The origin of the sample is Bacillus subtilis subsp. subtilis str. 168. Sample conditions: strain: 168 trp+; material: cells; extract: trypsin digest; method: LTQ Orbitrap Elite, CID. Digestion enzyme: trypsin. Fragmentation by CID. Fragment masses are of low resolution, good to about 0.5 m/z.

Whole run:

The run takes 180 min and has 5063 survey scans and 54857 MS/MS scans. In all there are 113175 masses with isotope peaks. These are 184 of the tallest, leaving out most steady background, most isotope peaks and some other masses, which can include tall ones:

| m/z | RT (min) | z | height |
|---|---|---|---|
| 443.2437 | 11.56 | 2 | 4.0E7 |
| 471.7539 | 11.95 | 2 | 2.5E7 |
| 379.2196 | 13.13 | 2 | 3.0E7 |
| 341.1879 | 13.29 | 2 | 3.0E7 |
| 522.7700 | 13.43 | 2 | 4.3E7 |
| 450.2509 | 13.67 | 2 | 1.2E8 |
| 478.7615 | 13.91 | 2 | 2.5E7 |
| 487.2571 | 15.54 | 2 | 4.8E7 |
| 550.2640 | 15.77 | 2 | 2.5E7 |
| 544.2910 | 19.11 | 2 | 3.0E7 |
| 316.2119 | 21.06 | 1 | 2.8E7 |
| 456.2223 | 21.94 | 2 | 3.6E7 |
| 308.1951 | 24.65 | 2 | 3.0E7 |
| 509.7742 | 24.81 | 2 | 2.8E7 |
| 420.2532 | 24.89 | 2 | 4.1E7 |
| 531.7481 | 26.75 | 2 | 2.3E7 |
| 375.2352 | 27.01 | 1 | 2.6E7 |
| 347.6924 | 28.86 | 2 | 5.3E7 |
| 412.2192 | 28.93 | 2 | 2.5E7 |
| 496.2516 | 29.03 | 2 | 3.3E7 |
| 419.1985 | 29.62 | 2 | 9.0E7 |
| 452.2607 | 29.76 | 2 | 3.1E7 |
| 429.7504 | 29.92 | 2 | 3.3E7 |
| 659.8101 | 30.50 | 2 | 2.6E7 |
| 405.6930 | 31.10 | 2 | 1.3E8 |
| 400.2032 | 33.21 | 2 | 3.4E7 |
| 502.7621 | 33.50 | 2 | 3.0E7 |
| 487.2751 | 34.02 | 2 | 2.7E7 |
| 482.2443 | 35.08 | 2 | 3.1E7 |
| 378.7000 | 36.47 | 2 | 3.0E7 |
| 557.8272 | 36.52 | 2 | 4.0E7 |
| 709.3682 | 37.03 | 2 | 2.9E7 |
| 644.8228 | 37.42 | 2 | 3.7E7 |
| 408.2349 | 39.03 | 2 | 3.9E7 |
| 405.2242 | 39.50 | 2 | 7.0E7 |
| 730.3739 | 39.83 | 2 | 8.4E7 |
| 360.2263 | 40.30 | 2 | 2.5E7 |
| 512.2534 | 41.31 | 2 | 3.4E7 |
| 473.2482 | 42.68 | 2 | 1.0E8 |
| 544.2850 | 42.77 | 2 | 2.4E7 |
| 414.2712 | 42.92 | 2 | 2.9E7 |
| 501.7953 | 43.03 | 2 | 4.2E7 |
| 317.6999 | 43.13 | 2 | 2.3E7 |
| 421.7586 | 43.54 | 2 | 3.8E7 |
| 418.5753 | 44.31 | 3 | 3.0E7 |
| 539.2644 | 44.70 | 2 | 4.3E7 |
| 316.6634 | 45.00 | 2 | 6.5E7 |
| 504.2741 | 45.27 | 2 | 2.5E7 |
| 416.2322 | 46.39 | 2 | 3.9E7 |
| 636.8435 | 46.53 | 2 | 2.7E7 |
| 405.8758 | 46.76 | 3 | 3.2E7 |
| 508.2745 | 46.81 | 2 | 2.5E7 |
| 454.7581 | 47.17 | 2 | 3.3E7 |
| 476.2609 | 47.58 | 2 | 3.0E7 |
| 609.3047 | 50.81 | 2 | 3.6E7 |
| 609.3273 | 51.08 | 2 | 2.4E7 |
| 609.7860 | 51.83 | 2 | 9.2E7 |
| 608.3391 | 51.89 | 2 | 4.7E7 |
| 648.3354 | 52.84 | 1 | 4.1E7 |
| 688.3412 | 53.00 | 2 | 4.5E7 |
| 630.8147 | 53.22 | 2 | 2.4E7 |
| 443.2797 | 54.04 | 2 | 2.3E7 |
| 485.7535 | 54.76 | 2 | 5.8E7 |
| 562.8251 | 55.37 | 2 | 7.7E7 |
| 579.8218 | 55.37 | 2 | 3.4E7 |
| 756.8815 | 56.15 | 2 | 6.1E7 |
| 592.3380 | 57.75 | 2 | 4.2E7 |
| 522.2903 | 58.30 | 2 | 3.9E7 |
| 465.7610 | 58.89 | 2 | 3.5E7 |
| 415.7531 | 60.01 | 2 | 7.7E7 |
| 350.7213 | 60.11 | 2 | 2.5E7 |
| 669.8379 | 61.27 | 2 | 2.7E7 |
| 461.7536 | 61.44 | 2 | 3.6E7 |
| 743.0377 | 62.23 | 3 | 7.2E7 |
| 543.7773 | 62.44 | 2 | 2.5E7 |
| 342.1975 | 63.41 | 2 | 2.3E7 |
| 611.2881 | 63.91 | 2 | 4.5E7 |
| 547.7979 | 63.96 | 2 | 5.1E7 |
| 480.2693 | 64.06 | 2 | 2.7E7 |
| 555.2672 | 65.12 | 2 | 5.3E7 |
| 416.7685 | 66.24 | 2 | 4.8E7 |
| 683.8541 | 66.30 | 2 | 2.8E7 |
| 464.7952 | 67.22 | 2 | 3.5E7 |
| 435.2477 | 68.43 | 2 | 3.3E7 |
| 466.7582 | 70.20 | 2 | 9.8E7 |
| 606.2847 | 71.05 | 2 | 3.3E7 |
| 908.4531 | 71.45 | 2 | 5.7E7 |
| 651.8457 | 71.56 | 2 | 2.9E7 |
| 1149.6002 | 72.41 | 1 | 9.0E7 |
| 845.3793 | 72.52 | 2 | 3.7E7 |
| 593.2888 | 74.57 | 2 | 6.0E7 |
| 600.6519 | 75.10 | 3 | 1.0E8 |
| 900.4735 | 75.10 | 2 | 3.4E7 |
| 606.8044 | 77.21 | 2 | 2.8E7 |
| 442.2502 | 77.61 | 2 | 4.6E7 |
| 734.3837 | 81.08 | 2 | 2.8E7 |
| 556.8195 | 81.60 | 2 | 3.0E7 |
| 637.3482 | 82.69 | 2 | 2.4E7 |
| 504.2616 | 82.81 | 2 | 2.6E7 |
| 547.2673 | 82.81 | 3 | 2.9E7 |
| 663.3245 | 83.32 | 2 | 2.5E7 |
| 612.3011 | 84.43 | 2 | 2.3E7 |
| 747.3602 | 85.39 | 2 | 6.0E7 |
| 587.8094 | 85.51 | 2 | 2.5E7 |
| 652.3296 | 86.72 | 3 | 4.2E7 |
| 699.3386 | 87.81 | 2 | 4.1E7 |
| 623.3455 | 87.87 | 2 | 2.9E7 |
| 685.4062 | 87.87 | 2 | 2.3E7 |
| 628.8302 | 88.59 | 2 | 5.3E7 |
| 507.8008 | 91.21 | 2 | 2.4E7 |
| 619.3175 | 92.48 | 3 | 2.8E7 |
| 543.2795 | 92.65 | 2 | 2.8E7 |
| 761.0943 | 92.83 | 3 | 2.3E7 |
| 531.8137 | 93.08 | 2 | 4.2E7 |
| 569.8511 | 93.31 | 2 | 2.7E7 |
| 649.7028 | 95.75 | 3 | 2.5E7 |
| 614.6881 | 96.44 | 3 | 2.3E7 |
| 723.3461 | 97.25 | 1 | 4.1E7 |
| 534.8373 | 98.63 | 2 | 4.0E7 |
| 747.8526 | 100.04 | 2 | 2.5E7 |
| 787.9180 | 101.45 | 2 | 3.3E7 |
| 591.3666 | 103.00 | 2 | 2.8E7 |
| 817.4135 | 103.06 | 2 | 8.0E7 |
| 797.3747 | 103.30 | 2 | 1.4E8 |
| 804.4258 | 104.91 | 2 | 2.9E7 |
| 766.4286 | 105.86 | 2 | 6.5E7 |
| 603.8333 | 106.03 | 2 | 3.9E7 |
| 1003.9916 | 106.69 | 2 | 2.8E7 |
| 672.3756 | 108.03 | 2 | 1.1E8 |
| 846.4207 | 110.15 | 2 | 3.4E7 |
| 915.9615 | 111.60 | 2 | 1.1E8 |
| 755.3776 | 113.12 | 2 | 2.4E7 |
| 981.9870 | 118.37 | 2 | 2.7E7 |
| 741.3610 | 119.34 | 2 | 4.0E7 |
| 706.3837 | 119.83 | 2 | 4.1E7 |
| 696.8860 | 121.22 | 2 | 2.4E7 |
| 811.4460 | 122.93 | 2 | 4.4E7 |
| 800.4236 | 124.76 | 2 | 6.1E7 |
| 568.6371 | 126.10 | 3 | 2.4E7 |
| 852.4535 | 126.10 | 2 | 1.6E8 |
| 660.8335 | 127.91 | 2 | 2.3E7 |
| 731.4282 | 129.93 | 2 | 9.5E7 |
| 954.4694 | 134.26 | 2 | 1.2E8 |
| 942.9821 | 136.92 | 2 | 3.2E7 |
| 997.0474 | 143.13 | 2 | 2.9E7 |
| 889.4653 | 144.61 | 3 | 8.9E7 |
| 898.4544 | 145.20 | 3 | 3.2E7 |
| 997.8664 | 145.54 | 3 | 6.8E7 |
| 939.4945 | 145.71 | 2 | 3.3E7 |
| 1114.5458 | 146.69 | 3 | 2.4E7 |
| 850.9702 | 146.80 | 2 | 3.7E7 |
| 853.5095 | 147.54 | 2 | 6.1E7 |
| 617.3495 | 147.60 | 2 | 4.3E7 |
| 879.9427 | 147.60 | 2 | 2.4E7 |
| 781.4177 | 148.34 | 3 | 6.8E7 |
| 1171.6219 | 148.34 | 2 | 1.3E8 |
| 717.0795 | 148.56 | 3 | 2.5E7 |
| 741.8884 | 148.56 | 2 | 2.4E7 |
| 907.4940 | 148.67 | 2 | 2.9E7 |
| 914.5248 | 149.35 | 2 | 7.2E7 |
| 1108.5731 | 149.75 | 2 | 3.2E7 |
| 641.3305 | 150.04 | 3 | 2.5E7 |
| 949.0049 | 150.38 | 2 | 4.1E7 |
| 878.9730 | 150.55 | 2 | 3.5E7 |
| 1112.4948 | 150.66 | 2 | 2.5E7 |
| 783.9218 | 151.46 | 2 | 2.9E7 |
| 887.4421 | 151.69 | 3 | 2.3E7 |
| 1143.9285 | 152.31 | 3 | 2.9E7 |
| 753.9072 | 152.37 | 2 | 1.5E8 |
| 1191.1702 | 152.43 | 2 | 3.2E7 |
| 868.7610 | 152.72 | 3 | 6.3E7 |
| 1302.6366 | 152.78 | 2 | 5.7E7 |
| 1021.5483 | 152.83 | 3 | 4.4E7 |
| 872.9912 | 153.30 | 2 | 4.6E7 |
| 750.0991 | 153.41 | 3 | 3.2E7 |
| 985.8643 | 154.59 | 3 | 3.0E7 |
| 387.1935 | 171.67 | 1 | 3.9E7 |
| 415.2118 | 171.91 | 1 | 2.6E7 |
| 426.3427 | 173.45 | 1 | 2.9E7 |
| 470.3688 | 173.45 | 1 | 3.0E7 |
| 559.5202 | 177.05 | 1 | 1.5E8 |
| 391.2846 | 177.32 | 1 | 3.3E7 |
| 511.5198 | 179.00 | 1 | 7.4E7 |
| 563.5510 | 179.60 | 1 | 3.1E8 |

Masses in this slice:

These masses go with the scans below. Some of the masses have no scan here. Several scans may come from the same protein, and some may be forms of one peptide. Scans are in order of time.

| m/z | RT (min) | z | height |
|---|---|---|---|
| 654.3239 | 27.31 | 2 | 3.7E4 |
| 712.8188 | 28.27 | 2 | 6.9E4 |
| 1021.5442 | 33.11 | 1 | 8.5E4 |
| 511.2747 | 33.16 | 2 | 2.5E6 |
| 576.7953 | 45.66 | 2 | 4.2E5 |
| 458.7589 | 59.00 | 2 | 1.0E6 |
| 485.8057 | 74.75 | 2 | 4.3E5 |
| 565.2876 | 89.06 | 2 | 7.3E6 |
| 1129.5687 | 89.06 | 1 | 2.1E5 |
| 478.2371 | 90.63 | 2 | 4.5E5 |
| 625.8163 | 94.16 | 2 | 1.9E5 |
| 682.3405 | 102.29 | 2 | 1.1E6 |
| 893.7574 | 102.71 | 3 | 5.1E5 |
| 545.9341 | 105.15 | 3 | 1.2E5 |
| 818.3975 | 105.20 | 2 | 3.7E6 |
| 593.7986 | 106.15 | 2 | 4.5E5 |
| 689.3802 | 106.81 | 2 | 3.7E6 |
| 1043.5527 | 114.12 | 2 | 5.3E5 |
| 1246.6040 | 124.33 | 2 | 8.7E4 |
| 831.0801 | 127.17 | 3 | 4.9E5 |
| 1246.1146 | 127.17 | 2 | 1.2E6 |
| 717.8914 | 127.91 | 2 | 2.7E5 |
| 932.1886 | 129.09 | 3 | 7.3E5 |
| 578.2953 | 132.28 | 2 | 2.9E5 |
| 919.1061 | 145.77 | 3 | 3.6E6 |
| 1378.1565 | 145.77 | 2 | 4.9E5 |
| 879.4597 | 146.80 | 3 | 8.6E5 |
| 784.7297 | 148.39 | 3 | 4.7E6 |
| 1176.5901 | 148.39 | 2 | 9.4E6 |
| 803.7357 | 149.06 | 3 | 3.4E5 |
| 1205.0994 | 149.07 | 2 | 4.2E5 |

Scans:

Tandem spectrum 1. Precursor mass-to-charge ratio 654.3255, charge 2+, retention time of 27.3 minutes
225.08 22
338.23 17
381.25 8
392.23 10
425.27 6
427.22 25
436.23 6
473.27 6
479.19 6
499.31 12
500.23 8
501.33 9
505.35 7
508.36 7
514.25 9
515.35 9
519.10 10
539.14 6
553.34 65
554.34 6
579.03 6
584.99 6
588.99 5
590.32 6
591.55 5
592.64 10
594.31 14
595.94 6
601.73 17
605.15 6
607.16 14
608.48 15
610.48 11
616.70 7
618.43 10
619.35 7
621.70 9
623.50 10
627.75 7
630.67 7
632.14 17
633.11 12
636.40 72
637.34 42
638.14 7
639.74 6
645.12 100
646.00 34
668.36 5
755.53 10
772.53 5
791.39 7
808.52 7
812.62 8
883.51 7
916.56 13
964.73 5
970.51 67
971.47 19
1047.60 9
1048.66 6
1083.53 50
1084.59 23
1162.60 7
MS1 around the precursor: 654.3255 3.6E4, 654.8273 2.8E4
Identified fragments: 392.23 is y(3), 505.35 is y(4), 668.36 is y(5), 755.53 is y(6), 883.51 is y(7), 970.51 is y(8), 1083.53 is y(9), 225.08 is b(2), 338.23 is b(3), 425.27 is b(4), 553.34 is b(5), 916.56 is b(8), 1047.60 is b(9), 645.12 is precursor-H2O++, 554.34 is b(5) M+1, 971.47 is y(8) M+1, 1048.66 is b(9) M+1, 1084.59 is y(9) M+1
ID: SHISQSYIMNK [0.99]

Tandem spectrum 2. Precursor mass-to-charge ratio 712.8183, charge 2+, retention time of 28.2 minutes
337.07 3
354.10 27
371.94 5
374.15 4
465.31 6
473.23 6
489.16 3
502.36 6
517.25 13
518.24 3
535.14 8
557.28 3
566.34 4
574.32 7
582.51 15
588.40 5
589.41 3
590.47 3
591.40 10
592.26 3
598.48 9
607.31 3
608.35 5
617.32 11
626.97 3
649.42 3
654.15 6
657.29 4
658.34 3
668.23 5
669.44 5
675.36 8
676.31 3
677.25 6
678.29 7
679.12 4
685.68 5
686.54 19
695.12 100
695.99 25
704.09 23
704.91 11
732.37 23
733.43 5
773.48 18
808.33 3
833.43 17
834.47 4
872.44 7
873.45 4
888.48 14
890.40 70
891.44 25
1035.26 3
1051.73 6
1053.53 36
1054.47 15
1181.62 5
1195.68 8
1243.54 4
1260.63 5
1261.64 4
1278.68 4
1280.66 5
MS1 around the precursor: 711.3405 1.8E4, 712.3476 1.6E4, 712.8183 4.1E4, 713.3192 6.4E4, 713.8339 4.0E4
Identified fragments: 374.15 is y(3), 502.36 is y(4), 617.32 is y(5), 732.37 is y(6), 833.43 is y(7), 890.40 is y(8), 1053.53 is y(9), 1181.62 is y(10), 591.40 is y(10)++, 535.14 is b(4), 592.26 is b(5), 808.33 is b(7), 872.44 is y(8)-H2O, 582.51 is y(10)-H2O++, 354.10 is b(3)-H2O, 517.25 is b(4)-H2O, 574.32 is b(5)-H2O, 675.36 is b(6)-H2O, 1260.63 is b(11)-H2O, 704.09 is precursor-H2O++, 733.43 is y(6) M+1, 834.47 is y(7) M+1, 891.44 is y(8) M+1, 1054.47 is y(9) M+1
ID: ENQYGTDDQNLK [0.99]

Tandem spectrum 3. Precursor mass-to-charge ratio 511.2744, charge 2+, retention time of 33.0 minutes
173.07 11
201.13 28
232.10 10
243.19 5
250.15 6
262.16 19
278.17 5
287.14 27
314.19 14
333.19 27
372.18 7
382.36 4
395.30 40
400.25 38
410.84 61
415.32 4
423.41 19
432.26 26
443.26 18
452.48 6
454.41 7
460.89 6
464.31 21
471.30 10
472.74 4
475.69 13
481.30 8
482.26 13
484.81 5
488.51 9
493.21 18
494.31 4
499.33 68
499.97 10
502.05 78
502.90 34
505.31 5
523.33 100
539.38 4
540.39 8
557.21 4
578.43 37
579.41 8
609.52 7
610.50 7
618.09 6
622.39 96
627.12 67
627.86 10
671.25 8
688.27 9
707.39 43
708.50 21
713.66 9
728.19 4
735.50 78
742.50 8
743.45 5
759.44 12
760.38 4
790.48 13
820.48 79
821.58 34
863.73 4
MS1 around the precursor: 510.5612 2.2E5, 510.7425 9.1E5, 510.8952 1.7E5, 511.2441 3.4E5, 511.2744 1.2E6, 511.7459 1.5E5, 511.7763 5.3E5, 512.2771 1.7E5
Identified fragments: 232.10 is y(2), 395.30 is y(3), 523.33 is y(4), 262.16 is y(4)++, 622.39 is y(5), 735.50 is y(6), 432.26 is y(7)++, 460.89 is y(8)++, 287.14 is b(3), 400.25 is b(4), 499.33 is b(5), 790.48 is b(7), 505.31 is y(4)-H2O, 382.36 is b(4)-H2O, 481.30 is b(5)-H2O, 482.26 is b(5)-NH3, 609.52 is b(6)-H2O, 610.50 is b(6)-NH3, 471.30 is a(5), 502.05 is precursor-H2O++
ID: TGQLVQYGR [0.99]

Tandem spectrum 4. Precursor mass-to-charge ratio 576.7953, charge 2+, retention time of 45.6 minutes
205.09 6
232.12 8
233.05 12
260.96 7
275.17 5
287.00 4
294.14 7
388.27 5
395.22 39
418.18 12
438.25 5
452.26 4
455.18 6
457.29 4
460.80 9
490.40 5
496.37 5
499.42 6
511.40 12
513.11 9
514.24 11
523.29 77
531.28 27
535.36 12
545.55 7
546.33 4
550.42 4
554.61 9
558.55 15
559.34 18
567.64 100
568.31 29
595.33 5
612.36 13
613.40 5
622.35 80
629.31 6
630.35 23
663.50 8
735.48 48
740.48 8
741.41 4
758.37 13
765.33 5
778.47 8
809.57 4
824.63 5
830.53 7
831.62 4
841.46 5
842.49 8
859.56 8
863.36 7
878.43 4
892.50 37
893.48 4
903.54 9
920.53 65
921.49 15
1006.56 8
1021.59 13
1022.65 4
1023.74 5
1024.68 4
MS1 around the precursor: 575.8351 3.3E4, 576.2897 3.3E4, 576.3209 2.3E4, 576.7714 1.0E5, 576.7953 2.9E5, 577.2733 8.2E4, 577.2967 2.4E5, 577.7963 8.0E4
Compared with scan 3, the neutral mass is about 131.04 Da heavier. Recurring here: scan 3's y(2), y(3), y(4), y(5), y(6) and y(8)++. Shifted by that mass: scan 3's b(3) to 418.18 (b(4) here), b(4) to 531.28 (b(5) here), b(5) to 630.35 (b(6) here), b(7) to 921.49 (b(8) here).
Identified fragments: 232.12 is y(2), 395.22 is y(3), 523.29 is y(4), 622.35 is y(5), 735.48 is y(6), 920.53 is y(8), 460.80 is y(8)++, 1021.59 is y(9), 511.40 is y(9)++, 233.05 is b(2), 418.18 is b(4), 531.28 is b(5), 630.35 is b(6), 758.37 is b(7), 921.49 is b(8), 514.24 is b(5)-NH3, 612.36 is b(6)-H2O, 740.48 is b(7)-H2O, 205.09 is a(2), 903.54 is b(8)-H2O or y(8)-NH3, 567.64 is precursor-H2O++, 1022.65 is y(9) M+1
ID: MTGQLVQYGR [0.99]

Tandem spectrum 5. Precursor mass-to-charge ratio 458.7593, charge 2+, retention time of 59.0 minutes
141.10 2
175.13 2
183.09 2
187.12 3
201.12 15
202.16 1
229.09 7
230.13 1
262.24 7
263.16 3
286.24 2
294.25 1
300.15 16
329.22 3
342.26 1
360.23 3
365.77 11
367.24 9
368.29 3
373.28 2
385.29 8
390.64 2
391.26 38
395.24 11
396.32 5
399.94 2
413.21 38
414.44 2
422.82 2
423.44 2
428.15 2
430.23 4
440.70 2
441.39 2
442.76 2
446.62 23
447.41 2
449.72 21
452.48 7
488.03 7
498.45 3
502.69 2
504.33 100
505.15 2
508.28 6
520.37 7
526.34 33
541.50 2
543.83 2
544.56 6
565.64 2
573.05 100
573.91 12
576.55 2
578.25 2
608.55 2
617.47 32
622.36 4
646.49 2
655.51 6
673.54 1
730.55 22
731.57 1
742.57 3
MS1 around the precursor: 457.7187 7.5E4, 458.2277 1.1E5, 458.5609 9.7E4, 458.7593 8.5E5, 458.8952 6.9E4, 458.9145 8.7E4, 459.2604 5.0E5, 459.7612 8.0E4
Identified fragments: 262.24 is y(2), 391.26 is y(3), 504.33 is y(4), 617.47 is y(5), 730.55 is y(6), 365.77 is y(6)++, 187.12 is b(2), 300.15 is b(3), 413.21 is b(4), 526.34 is b(5), 655.51 is b(6), 742.57 is b(7), 395.24 is b(4)-H2O, 508.28 is b(5)-H2O, 385.29 is a(4), 449.72 is precursor-H2O++, 505.15 is y(4) M+1, 731.57 is y(6) M+1
ID: ADLLIESR [0.99]

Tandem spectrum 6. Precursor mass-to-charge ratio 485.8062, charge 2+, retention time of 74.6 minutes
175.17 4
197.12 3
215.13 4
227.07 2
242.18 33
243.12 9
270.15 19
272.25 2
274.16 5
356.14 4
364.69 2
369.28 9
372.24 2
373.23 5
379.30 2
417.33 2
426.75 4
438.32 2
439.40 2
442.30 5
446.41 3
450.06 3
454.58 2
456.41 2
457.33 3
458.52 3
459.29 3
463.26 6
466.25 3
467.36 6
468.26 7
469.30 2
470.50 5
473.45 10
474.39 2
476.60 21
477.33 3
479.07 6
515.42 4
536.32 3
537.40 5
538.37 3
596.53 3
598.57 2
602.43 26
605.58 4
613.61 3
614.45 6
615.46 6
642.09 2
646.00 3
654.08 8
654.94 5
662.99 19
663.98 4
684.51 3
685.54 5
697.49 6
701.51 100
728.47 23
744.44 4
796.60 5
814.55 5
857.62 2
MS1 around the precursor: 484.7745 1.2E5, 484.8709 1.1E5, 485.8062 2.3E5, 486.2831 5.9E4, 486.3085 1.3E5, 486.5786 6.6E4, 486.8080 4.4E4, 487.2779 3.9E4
Identified fragments: 175.17 is y(1), 274.16 is y(2), 515.42 is y(4), 602.43 is y(5), 701.51 is y(6), 814.55 is y(7), 270.15 is b(2), 369.28 is b(3), 456.41 is b(4), 697.49 is b(6), 684.51 is y(6)-NH3, 438.32 is b(4)-H2O, 242.18 is a(2), 476.60 is precursor-H2O++
ID: (+57.02)-VIVSQLVR [0.85]

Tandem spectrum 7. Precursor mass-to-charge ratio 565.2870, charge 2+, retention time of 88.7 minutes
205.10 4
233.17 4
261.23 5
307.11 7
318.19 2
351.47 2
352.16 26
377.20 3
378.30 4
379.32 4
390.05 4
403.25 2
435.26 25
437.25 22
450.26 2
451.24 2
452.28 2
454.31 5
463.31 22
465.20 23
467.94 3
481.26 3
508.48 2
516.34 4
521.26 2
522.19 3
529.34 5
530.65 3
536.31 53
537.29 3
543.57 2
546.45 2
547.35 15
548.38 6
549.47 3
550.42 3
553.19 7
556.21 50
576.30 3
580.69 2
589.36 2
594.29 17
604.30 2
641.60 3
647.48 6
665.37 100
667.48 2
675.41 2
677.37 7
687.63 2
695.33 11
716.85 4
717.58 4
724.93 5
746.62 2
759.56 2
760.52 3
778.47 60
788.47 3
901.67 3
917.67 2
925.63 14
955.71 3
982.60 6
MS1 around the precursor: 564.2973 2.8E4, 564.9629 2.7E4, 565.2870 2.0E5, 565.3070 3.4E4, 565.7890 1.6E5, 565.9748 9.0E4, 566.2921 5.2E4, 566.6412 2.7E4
Identified fragments: 435.26 is y(3), 536.31 is y(4), 665.37 is y(5), 778.47 is y(6), 925.63 is y(7), 463.31 is y(7)++, 982.60 is y(8), 205.10 is b(2), 352.16 is b(3), 465.20 is b(4), 594.29 is b(5), 695.33 is b(6), 576.30 is b(5)-H2O, 677.37 is b(6)-H2O, 437.25 is a(4), 556.21 is precursor-H2O++, 537.29 is y(4) M+1
ID: FGFIETPYR [0.99]

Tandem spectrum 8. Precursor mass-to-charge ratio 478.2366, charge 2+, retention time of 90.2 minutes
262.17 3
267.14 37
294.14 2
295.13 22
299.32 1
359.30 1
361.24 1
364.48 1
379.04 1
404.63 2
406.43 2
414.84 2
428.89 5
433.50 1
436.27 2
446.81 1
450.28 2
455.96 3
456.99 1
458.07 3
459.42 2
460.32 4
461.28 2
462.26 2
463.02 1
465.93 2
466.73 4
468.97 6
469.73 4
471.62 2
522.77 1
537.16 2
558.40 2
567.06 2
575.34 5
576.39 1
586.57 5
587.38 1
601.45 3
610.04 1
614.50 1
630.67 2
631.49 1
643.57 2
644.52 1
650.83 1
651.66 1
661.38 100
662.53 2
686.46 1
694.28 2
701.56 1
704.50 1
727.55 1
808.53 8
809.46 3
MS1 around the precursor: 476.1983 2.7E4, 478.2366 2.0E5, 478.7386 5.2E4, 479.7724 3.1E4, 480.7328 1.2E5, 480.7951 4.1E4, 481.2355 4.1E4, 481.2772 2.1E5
Identified fragments: 262.17 is y(2), 661.38 is y(5), 808.53 is y(6), 295.13 is b(2), 267.14 is a(2), 662.53 is y(5) M+1
ID: FFWNVDK [0.98]

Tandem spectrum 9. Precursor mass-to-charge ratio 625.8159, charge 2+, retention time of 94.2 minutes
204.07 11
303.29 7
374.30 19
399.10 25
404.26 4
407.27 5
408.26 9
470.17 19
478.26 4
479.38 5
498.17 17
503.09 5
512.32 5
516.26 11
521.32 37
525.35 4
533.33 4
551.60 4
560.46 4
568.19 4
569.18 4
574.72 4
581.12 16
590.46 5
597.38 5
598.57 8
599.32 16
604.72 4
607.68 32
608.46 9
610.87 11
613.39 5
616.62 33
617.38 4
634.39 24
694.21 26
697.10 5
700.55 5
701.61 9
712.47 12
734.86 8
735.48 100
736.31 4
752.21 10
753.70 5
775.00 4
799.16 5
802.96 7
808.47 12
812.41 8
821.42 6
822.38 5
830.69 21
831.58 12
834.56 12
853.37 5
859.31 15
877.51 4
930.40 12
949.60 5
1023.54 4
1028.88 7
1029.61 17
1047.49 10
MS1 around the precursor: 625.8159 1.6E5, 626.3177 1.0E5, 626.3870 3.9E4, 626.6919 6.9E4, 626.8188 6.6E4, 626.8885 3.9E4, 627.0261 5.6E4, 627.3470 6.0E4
Identified fragments: 204.07 is y(2), 374.30 is y(4), 634.39 is y(6), 735.48 is y(7), 516.26 is b(4), 877.51 is b(7), 1047.49 is b(9), 498.17 is b(4)-H2O, 599.32 is b(5)-H2O, 859.31 is b(7)-H2O, 616.62 is precursor-H2O++
ID: EQEETFLIGGK [0.80] / EQEETLFIGGK [0.05]
These differ by one swap of neighbours.

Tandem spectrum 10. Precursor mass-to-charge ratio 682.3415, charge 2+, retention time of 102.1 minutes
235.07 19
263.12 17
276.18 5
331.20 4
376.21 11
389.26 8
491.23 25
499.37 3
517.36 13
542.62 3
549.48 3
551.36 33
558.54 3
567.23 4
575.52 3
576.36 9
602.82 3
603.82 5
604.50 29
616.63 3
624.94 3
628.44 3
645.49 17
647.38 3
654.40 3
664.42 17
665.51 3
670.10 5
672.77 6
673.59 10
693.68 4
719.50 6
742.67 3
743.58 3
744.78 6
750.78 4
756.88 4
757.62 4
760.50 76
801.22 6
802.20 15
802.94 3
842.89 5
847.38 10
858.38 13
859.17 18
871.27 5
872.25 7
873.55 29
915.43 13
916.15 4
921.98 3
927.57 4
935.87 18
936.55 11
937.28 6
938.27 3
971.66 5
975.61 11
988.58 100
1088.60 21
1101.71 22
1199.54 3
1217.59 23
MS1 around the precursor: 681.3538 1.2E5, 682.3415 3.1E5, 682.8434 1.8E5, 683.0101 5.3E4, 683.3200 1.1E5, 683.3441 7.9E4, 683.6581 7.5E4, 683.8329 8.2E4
Identified fragments: 276.18 is y(2), 389.26 is y(3), 517.36 is y(4), 645.49 is y(5), 760.50 is y(6), 873.55 is y(7), 988.58 is y(8), 1101.71 is y(9), 551.36 is y(9)++, 624.94 is y(10)++, 263.12 is b(2), 376.21 is b(3), 491.23 is b(4), 604.50 is b(5), 719.50 is b(6), 847.38 is b(7), 975.61 is b(8), 1088.60 is b(9), 1217.59 is b(10), 499.37 is y(4)-H2O, 628.44 is y(5)-NH3, 971.66 is y(8)-NH3, 1199.54 is b(10)-H2O, 235.07 is a(2), 576.36 is a(5), 673.59 is precursor-H2O++
ID: DFIDIDQQIEK [0.99]

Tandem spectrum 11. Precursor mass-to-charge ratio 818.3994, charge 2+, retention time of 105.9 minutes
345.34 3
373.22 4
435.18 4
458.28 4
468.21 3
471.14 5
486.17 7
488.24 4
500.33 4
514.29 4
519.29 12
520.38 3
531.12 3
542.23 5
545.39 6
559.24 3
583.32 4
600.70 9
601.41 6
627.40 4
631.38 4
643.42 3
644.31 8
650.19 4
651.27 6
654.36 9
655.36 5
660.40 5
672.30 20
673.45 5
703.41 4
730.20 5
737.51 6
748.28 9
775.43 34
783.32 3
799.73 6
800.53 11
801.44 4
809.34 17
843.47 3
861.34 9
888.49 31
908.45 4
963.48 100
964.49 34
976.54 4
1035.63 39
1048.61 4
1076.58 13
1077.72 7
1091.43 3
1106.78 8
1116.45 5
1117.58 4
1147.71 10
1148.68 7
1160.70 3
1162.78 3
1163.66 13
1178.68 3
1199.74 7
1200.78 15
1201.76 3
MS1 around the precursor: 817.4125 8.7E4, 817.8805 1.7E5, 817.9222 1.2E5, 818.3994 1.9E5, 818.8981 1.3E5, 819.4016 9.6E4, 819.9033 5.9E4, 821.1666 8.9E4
Identified fragments: 345.34 is y(3), 458.28 is y(4), 545.39 is y(5), 660.40 is y(6), 775.43 is y(7), 888.49 is y(8), 1035.63 is y(9), 1106.78 is y(10), 1163.66 is y(11), 601.41 is b(6), 748.28 is b(7), 861.34 is b(8), 976.54 is b(9), 1091.43 is b(10), 1178.68 is b(11), 643.42 is y(6)-NH3, 583.32 is b(6)-H2O, 843.47 is b(8)-H2O, 809.34 is precursor-H2O++
ID: LDDEGAFIDDSIVAR [0.99]

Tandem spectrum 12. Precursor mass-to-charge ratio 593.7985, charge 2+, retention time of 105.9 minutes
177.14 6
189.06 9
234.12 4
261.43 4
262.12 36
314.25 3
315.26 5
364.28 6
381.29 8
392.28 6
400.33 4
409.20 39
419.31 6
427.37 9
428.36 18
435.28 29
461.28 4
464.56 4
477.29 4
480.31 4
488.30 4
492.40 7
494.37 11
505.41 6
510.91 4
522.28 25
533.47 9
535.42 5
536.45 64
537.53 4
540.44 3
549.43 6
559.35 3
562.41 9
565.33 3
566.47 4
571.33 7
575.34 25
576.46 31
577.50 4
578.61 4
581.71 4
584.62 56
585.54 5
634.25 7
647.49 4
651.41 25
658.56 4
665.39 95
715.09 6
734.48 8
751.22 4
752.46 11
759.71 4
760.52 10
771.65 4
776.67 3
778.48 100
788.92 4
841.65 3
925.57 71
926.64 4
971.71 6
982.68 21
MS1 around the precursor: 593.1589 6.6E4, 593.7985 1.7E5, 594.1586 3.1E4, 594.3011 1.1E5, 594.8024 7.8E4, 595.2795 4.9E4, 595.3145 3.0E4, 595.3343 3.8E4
Relative to scan 7, the neutral mass is about 57.02 Da heavier. The peaks in common include scan 7's y(3), y(4), y(5), y(6), y(7) and y(8). Moved by the same mass: that scan's b(2) to 262.12, b(3) to 409.20, b(4) to 522.28, b(5) to 651.41, b(6) to 752.46.
Identified fragments: 435.28 is y(3), 536.45 is y(4), 665.39 is y(5), 778.48 is y(6), 925.57 is y(7), 982.68 is y(8), 262.12 is b(2), 409.20 is b(3), 522.28 is b(4), 651.41 is b(5), 752.46 is b(6), 760.52 is y(6)-H2O, 734.48 is b(6)-H2O, 177.14 is a(1), 234.12 is a(2), 381.29 is a(3), 494.37 is a(4), 584.62 is precursor-H2O++, 537.53 is y(4) M+1, 926.64 is y(7) M+1
ID: (+57.02)-FGFIETPYR [0.85]

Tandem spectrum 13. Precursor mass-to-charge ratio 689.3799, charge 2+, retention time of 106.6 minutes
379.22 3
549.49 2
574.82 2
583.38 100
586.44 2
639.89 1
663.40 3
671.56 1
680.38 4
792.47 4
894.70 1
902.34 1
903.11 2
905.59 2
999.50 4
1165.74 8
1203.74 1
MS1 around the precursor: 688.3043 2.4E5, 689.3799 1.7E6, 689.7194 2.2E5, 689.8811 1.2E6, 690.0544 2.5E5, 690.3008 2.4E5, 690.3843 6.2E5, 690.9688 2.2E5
Identified fragments: 379.22 is y(3), 663.40 is y(6), 792.47 is y(7), 905.59 is y(8), 1165.74 is y(10), 583.38 is y(10)++, 586.44 is b(5), 999.50 is b(9), 1203.74 is b(11), 680.38 is precursor-H2O++
ID: VLPYLENGIGFR [0.99]

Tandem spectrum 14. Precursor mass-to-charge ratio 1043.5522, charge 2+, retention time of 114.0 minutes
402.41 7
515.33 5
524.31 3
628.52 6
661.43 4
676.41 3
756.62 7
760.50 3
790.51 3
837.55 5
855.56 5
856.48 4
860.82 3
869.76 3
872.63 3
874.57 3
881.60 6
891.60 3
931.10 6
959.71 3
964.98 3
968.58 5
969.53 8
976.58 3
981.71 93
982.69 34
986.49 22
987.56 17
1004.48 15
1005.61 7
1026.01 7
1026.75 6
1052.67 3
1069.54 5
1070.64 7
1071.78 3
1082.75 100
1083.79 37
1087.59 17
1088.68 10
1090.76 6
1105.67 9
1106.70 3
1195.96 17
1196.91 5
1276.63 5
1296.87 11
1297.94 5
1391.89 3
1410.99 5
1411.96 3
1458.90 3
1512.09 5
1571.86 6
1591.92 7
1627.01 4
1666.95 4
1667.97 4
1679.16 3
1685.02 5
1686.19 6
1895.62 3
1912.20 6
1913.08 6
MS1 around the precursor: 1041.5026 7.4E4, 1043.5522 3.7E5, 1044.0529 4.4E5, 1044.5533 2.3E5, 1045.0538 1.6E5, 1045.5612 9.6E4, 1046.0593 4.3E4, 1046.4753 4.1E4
Identified fragments: 402.41 is y(3), 515.33 is y(4), 628.52 is y(5), 756.62 is y(6), 981.71 is y(8), 1082.75 is y(9), 1195.96 is y(10), 1296.87 is y(11), 1410.99 is y(12), 1512.09 is y(13), 1627.01 is y(14), 676.41 is b(6), 790.51 is b(7), 891.60 is b(8), 1004.48 is b(9), 1105.67 is b(10), 1458.90 is b(13), 1571.86 is b(14), 1685.02 is b(15), 1912.20 is b(17), 874.57 is b(8)-NH3, 986.49 is b(9)-H2O, 1087.59 is b(10)-H2O, 1666.95 is b(15)-H2O, 976.58 is a(9), 982.69 is y(8) M+1, 1005.61 is b(9) M+1, 1083.79 is y(9) M+1, 1088.68 is b(10)-H2O M+1, 1106.70 is b(10) M+1, 1196.91 is y(10) M+1, 1297.94 is y(11) M+1, 1411.96 is y(12) M+1, 1686.19 is b(15) M+1, 1913.08 is b(17) M+1
ID: MSIQDTNTITPQQLINIR [0.99]

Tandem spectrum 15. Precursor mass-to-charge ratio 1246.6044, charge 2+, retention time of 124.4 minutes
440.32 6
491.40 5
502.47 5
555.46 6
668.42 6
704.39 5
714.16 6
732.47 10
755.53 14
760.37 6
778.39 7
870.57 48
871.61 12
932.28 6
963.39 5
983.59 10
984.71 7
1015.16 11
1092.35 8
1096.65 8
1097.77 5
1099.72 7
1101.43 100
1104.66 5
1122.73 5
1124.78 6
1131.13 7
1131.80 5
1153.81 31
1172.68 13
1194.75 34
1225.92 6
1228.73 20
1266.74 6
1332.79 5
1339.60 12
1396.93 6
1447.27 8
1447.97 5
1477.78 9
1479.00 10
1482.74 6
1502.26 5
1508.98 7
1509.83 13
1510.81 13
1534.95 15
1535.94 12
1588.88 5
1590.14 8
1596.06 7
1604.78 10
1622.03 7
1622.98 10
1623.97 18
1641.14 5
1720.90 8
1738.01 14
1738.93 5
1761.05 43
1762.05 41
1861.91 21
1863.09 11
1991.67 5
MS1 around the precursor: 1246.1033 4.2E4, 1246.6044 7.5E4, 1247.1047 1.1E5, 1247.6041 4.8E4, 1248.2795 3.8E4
Identified fragments: 555.46 is y(5), 668.42 is y(6), 755.53 is y(7), 870.57 is y(8), 983.59 is y(9), 1096.65 is y(10), 1153.81 is y(11), 1266.74 is y(12), 1477.78 is y(14), 1534.95 is y(15), 1761.05 is y(17), 1861.91 is y(18), 1101.43 is y(21)++, 502.47 is b(4), 732.47 is b(6), 1339.60 is b(12), 1396.93 is b(13), 1509.83 is b(14), 1622.98 is b(15), 1738.01 is b(16), 1092.35 is y(21)-H2O++, 1604.78 is b(15)-H2O, 1720.90 is b(16)-NH3, 704.39 is a(6), 871.61 is y(8) M+1, 984.71 is y(9) M+1, 1097.77 is y(10) M+1, 1510.81 is b(14) M+1, 1535.94 is y(15) M+1, 1738.93 is b(16) M+1, 1762.05 is y(17) M+1, 1863.09 is y(18) M+1
ID: MC(+57.02)PIETPEGPNIGLIN(+0.98)SLSSYAK [0.99]

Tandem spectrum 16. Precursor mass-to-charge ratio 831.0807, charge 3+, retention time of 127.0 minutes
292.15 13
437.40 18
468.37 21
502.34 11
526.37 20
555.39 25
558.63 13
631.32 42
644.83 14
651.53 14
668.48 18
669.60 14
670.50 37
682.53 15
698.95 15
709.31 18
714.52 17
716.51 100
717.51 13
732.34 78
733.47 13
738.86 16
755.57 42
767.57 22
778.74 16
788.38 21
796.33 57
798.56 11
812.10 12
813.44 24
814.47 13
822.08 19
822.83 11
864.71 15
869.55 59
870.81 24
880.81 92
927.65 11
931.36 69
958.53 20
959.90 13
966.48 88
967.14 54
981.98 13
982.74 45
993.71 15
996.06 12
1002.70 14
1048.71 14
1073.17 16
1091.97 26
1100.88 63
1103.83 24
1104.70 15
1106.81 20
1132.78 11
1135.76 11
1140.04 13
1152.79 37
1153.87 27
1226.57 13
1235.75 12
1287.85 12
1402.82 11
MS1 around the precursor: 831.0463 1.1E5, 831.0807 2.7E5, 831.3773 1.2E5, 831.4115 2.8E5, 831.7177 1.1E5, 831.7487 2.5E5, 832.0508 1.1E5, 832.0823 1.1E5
Compared with scan 15, the neutral mass is about 0.97 Da lighter. Recurring here: scan 15's b(4), b(6), y(5) and y(6).
Identified fragments: 468.37 is y(4), 555.39 is y(5), 668.48 is y(6), 869.55 is y(8), 982.74 is y(9), 1152.79 is y(11), 767.57 is y(15)++, 880.81 is y(17)++, 931.36 is y(18)++, 1100.88 is y(21)++, 292.15 is b(2), 502.34 is b(4), 631.32 is b(5), 732.34 is b(6), 958.53 is b(8), 1226.57 is b(11), 670.50 is b(12)++, 698.95 is b(13)++, 812.10 is b(15)++, 651.53 is y(6)-NH3, 755.57 is y(7) or b(14)++, 733.47 is b(6) M+1, 1153.87 is y(11) M+1
ID: MC(+57.02)PIETPEGPNIGLINSLSSYAK [0.99]

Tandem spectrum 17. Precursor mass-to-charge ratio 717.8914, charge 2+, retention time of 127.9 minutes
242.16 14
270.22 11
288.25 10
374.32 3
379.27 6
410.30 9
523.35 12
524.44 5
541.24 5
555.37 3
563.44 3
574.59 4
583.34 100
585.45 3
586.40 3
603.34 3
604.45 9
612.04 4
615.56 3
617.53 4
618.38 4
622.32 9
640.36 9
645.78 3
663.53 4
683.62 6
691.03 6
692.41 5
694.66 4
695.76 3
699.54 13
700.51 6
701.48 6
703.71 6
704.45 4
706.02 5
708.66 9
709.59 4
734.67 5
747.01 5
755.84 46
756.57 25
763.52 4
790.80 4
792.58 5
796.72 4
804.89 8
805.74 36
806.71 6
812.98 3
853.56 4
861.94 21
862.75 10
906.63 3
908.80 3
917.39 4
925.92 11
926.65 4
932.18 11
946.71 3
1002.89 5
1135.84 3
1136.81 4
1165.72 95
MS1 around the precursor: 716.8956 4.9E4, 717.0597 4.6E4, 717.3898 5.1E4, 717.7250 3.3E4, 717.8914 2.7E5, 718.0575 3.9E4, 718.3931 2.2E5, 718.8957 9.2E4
Identified fragments: none made
ID: no reliable match

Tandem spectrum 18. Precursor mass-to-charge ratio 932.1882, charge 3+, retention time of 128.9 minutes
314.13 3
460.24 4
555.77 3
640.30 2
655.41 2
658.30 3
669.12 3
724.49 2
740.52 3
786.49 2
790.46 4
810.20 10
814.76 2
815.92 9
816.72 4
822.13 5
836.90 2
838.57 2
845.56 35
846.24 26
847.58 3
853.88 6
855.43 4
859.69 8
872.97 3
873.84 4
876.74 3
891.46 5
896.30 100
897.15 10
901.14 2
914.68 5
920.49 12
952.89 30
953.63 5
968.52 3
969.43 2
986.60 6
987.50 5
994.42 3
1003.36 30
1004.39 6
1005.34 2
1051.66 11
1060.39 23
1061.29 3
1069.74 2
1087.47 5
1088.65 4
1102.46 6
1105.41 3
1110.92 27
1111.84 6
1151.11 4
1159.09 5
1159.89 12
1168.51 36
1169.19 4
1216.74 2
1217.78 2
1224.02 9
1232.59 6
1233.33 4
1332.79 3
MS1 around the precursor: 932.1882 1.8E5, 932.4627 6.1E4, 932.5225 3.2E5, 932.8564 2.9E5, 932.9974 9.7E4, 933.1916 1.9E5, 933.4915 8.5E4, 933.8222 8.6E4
Relative to scan 14, this peptide measures about 708.45 Da heavier. The peaks in common include that scan's b(7) and b(8). Shifted by that mass: scan 14's y(4) to 1224.02 (y(11) here).
Identified fragments: 1224.02 is y(11), 845.56 is y(15)++, 896.30 is y(16)++, 952.89 is y(17)++, 1003.36 is y(18)++, 1060.39 is y(19)++, 1168.51 is y(21)++, 1232.59 is y(22)++, 460.24 is b(4), 790.46 is b(7), 891.46 is b(8), 786.49 is b(14)++, 815.92 is y(22)-H2O+++, 986.60 is b(9)-H2O, 1110.92 is y(10) or y(20)++
ID: MSIQDTNTITPQQLINIRPVIASIK [0.90]

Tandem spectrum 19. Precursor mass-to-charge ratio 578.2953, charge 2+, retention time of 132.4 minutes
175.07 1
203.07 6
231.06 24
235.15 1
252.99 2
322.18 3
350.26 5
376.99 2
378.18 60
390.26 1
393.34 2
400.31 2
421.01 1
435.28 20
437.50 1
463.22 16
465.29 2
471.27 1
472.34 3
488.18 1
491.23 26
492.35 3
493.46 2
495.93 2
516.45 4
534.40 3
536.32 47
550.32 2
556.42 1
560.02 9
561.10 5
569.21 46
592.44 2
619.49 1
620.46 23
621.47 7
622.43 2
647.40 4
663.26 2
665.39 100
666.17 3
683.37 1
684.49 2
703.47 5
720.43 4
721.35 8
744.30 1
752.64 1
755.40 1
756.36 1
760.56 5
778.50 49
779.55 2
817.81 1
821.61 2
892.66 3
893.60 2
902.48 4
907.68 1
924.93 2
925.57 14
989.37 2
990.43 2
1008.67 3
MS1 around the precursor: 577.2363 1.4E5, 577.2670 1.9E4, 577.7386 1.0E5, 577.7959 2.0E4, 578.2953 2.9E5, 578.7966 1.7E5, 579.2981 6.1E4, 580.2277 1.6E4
Relative to scan 7, this peptide measures about 26.02 Da heavier. Shared peaks include scan 7's y(3), y(4), y(5), y(6) and y(7). Shifted by that mass: scan 7's b(2) to 231.06, b(3) to 378.18, b(4) to 491.23, b(5) to 620.46, b(6) to 721.35.
Identified fragments: 435.28 is y(3), 536.32 is y(4), 665.39 is y(5), 778.50 is y(6), 925.57 is y(7), 231.06 is b(2), 378.18 is b(3), 491.23 is b(4), 620.46 is b(5), 721.35 is b(6), 647.40 is y(5)-H2O, 760.56 is y(6)-H2O, 703.47 is b(6)-H2O, 203.07 is a(2), 350.26 is a(3), 463.22 is y(7)++ or a(4), 569.21 is precursor-H2O++, 492.35 is b(4) M+1, 621.47 is b(5) M+1, 779.55 is y(6) M+1
ID: (+26.02)-FGFIETPYR [0.85]

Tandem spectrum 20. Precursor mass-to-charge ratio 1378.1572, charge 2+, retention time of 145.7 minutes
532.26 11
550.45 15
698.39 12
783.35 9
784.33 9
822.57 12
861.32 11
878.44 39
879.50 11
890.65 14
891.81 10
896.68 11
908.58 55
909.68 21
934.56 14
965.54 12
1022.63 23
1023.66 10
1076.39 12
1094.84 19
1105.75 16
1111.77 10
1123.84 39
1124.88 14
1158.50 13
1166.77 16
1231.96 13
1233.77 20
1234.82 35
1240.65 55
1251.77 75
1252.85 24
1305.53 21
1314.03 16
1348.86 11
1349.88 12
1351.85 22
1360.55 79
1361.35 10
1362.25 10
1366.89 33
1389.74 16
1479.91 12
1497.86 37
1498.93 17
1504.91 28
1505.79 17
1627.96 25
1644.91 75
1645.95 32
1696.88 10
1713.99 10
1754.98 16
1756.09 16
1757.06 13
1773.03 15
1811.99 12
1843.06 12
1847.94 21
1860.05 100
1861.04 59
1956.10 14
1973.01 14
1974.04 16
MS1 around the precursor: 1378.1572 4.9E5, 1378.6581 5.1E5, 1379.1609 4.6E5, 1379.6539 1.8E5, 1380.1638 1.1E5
Identified fragments: 698.39 is y(6), 908.58 is y(8), 1022.63 is y(9), 1123.84 is y(10), 1251.77 is y(11), 1366.89 is y(12), 1497.86 is y(13), 1644.91 is y(14), 1773.03 is y(15), 1860.05 is y(16), 1973.01 is y(17), 1094.84 is y(19)++, 1166.77 is y(21)++, 1314.03 is y(23)++, 783.35 is b(7), 896.68 is b(8), 1111.77 is b(10), 1389.74 is b(12), 1504.91 is b(13), 1847.94 is b(16), 890.65 is y(8)-H2O, 1105.75 is y(10)-H2O, 1233.77 is y(11)-H2O, 1234.82 is y(11)-NH3, 1348.86 is y(12)-H2O, 1754.98 is y(15)-H2O, 1956.10 is y(17)-NH3, 550.45 is b(5)-H2O, 878.44 is b(8)-H2O, 965.54 is b(9)-H2O, 1240.65 is b(11)-H2O, 891.81 is y(8)-H2O M+1, 909.68 is y(8) M+1, 1023.66 is y(9) M+1, 1124.88 is y(10) M+1, 1252.85 is y(11) M+1, 1498.93 is y(13) M+1, 1505.79 is b(13) M+1, 1645.95 is y(14) M+1, 1756.09 is y(15)-H2O M+1, 1861.04 is y(16) M+1, 1974.04 is y(17) M+1
ID: EFFGSSQLSQFMDQTNPLAELTHK [0.99]

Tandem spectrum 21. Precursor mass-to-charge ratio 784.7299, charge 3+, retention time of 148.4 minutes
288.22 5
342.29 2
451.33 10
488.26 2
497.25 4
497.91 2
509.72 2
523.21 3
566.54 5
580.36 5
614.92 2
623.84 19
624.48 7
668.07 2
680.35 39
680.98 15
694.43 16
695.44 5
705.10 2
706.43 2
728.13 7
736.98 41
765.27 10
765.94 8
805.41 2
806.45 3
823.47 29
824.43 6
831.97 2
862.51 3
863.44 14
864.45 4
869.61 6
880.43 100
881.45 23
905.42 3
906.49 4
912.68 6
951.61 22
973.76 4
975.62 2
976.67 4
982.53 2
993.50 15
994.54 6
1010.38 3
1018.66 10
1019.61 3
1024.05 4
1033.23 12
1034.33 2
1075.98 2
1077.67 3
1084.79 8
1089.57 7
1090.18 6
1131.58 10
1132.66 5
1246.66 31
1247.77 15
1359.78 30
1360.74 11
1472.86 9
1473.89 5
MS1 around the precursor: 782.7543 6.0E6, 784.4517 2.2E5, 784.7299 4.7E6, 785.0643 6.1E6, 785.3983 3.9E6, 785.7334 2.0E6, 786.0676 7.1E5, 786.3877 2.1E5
Identified fragments: 288.22 is y(2), 451.33 is y(3), 580.36 is y(4), 694.43 is y(5), 823.47 is y(6), 880.43 is y(7), 993.50 is y(8), 497.25 is y(8)++, 668.07 is y(11)++, 1084.79 is y(19)++, 905.42 is b(9), 1018.66 is b(10), 1131.58 is b(11), 566.54 is b(11)++, 1246.66 is b(12), 623.84 is b(12)++, 1359.78 is b(13), 680.35 is b(13)++, 1472.86 is b(14), 736.98 is b(14)++, 765.27 is b(15)++, 951.61 is b(18)++, 1033.23 is b(19)++, 805.41 is y(6)-H2O, 806.45 is y(6)-NH3, 862.51 is y(7)-H2O, 863.44 is y(7)-NH3, 975.62 is y(8)-H2O, 614.92 is b(12)-H2O++, 728.13 is b(14)-H2O++, 1024.05 is b(19)-H2O++, 695.44 is y(5) M+1, 824.43 is y(6) M+1, 864.45 is y(7)-NH3 M+1, 881.45 is y(7) M+1, 994.54 is y(8) M+1, 1019.61 is b(10) M+1, 1132.66 is b(11) M+1, 1247.77 is b(12) M+1, 1360.74 is b(13) M+1, 1473.89 is b(14) M+1
ID: ALGFGSDQEILDLIGENEYLR [0.99]

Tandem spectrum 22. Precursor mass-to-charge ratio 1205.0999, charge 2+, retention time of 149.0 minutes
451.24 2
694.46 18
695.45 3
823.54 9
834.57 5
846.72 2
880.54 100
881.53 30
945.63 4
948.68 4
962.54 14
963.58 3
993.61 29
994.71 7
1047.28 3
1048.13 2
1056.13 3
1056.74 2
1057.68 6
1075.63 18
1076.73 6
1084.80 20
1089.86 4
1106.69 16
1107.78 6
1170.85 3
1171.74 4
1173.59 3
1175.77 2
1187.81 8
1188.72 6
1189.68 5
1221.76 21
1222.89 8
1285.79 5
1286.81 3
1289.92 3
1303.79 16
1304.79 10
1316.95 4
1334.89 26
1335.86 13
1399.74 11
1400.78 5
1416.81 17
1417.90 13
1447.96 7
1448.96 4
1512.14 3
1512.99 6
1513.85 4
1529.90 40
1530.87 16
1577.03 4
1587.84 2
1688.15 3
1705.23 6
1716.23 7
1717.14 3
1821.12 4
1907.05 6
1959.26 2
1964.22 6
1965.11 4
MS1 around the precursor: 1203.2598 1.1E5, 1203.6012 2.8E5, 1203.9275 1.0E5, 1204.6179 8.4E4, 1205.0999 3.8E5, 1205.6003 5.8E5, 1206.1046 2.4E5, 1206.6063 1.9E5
Compared with scan 21, this peptide measures about 57.02 Da heavier. Recurring here: that scan's y(3), y(5), y(6), y(7), y(8) and y(19)++. Shifted by that mass: that scan's b(9) to 962.54, b(10) to 1075.63, b(11) to 1188.72, b(12) to 1303.79, b(13) to 1416.81.
Identified fragments: 451.24 is y(3), 694.46 is y(5), 823.54 is y(6), 880.54 is y(7), 993.61 is y(8), 1106.69 is y(9), 1221.76 is y(10), 1334.89 is y(11), 1447.96 is y(12), 1577.03 is y(13), 1907.05 is y(16), 1964.22 is y(17), 1056.13 is y(18)++, 1084.80 is y(19)++, 962.54 is b(9), 1075.63 is b(10), 1188.72 is b(11), 1303.79 is b(12), 1416.81 is b(13), 1529.90 is b(14), 1316.95 is y(11)-H2O, 1057.68 is b(10)-H2O, 1171.74 is b(11)-NH3, 1285.79 is b(12)-H2O, 1399.74 is b(13)-NH3, 1512.99 is b(14)-NH3, 695.45 is y(5) M+1, 881.53 is y(7) M+1, 963.58 is b(9) M+1, 994.71 is y(8) M+1, 1076.73 is b(10) M+1, 1107.78 is y(9) M+1, 1189.68 is b(11) M+1, 1222.89 is y(10) M+1, 1304.79 is b(12) M+1, 1335.86 is y(11) M+1, 1400.78 is b(13)-NH3 M+1, 1417.90 is b(13) M+1, 1448.96 is y(12) M+1, 1513.85 is b(14)-NH3 M+1, 1530.87 is b(14) M+1, 1965.11 is y(17) M+1
ID: (+57.02)-ALGFGSDQEILDLIGENEYLR [0.65]

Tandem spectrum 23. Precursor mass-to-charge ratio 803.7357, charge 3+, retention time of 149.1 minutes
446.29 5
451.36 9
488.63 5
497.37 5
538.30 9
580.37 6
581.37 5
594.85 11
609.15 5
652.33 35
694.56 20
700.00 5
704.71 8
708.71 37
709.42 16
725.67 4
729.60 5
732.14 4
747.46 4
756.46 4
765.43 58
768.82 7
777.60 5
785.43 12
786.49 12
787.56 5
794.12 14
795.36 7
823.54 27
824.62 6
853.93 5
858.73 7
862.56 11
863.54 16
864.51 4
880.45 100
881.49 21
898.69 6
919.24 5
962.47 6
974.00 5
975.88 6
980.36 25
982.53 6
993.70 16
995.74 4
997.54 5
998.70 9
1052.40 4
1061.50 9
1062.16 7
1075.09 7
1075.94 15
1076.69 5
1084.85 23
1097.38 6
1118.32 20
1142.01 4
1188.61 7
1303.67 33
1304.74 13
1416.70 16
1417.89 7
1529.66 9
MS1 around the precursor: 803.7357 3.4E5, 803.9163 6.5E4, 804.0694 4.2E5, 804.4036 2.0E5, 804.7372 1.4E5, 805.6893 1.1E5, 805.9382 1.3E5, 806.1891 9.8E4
Identified fragments: 451.36 is y(3), 580.37 is y(4), 694.56 is y(5), 823.54 is y(6), 880.45 is y(7), 993.70 is y(8), 497.37 is y(8)++, 982.53 is y(16)++, 1084.85 is y(18)++, 446.29 is b(5), 962.47 is b(9), 538.30 is b(10)++, 1188.61 is b(11), 594.85 is b(11)++, 1303.67 is b(12), 652.33 is b(12)++, 1416.70 is b(13), 708.71 is b(13)++, 1529.66 is b(14), 765.43 is b(14)++, 794.12 is b(15)++, 858.73 is b(16)++, 980.36 is b(18)++, 1061.50 is b(19)++, 1118.32 is b(20)++, 862.56 is y(7)-H2O, 863.54 is y(7)-NH3, 700.00 is b(13)-H2O++, 756.46 is b(14)-H2O++, 824.62 is y(6) M+1, 864.51 is y(7)-NH3 M+1, 1304.74 is b(12) M+1, 1417.89 is b(13) M+1
ID: ALGFGSDQE(+57.02)ILDLIGENEYLR [0.30] / (+57.02)-ALGFGSDQEILDLIGENEYLR [0.15]
These differ only in where the modification sits.

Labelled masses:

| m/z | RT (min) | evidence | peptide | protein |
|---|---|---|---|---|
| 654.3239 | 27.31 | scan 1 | SHISQSYIMNK | yqbC |
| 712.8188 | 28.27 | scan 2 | ENQYGTDDQNLK | yqbC |
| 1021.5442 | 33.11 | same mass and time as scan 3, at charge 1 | TGQLVQYGR | rpoB |
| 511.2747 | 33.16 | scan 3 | TGQLVQYGR | rpoB |
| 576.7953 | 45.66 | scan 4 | MTGQLVQYGR | rpoB |
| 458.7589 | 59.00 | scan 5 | ADLLIESR | aroK |
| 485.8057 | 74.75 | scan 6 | (+57.02)-VIVSQLVR | rpoB |
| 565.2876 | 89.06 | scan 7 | FGFIETPYR | rpoB |
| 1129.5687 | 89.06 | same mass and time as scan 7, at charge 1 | FGFIETPYR | rpoB |
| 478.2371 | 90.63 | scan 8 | FFWNVDK | yqbC |
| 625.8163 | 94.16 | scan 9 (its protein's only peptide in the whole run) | EQEETFLIGGK (uncertain) | yrkP, if the peptide is right (rests on one peptide) |
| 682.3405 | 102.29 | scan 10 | DFIDIDQQIEK | aroK |
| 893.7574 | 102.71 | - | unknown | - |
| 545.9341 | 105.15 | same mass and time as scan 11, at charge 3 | LDDEGAFIDDSIVAR | rpoB |
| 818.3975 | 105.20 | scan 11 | LDDEGAFIDDSIVAR | rpoB |
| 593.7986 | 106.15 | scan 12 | (+57.02)-FGFIETPYR | rpoB |
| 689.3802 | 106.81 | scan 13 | VLPYLENGIGFR | rpoB |
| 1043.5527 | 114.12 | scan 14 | MSIQDTNTITPQQLINIR | rpoB |
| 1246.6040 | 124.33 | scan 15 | MC(+57.02)PIETPEGPNIGLIN(+0.98)SLSSYAK | rpoB |
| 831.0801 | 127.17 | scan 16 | MC(+57.02)PIETPEGPNIGLINSLSSYAK | rpoB |
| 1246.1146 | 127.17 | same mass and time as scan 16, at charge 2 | MC(+57.02)PIETPEGPNIGLINSLSSYAK | rpoB |
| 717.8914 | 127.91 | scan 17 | unknown | - |
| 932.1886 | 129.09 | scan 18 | MSIQDTNTITPQQLINIRPVIASIK | rpoB |
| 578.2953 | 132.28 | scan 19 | (+26.02)-FGFIETPYR | rpoB |
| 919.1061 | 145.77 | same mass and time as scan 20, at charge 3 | EFFGSSQLSQFMDQTNPLAELTHK | rpoB |
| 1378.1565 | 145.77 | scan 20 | EFFGSSQLSQFMDQTNPLAELTHK | rpoB |
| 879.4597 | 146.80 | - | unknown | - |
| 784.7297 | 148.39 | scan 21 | ALGFGSDQEILDLIGENEYLR | rpoB |
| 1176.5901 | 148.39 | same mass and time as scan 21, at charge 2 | ALGFGSDQEILDLIGENEYLR | rpoB |
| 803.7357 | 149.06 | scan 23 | ALGFGSDQE(+57.02)ILDLIGENEYLR (only a guess) | rpoB, if the peptide is right |
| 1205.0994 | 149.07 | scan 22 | (+57.02)-ALGFGSDQEILDLIGENEYLR (uncertain) | rpoB, if the peptide is right |

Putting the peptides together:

- Scans 1, 2 and 8: 3 peptides of Uncharacterized protein YqbC (yqbC, P45919). These scans cover residues 66-77 and 177-194 of its 217 residues.
- Scans 3, 4, 6, 7, 11, 12, 13, 14, 15, 16, 18, 19, 20 and 21: 11 peptides of DNA-directed RNA polymerase subunit beta (rpoB, P37870). These scans cover residues 1-10, 133-140, 198-218, 318-329, 435-483, 514-536, 540-548 and 581-595 of its 1193 residues. Scans 22 and 23 may belong here too.
- Scans 5 and 10: 2 peptides of Shikimate kinase (aroK, P37944). These scans cover residues 38-48 and 122-129 of its 186 residues.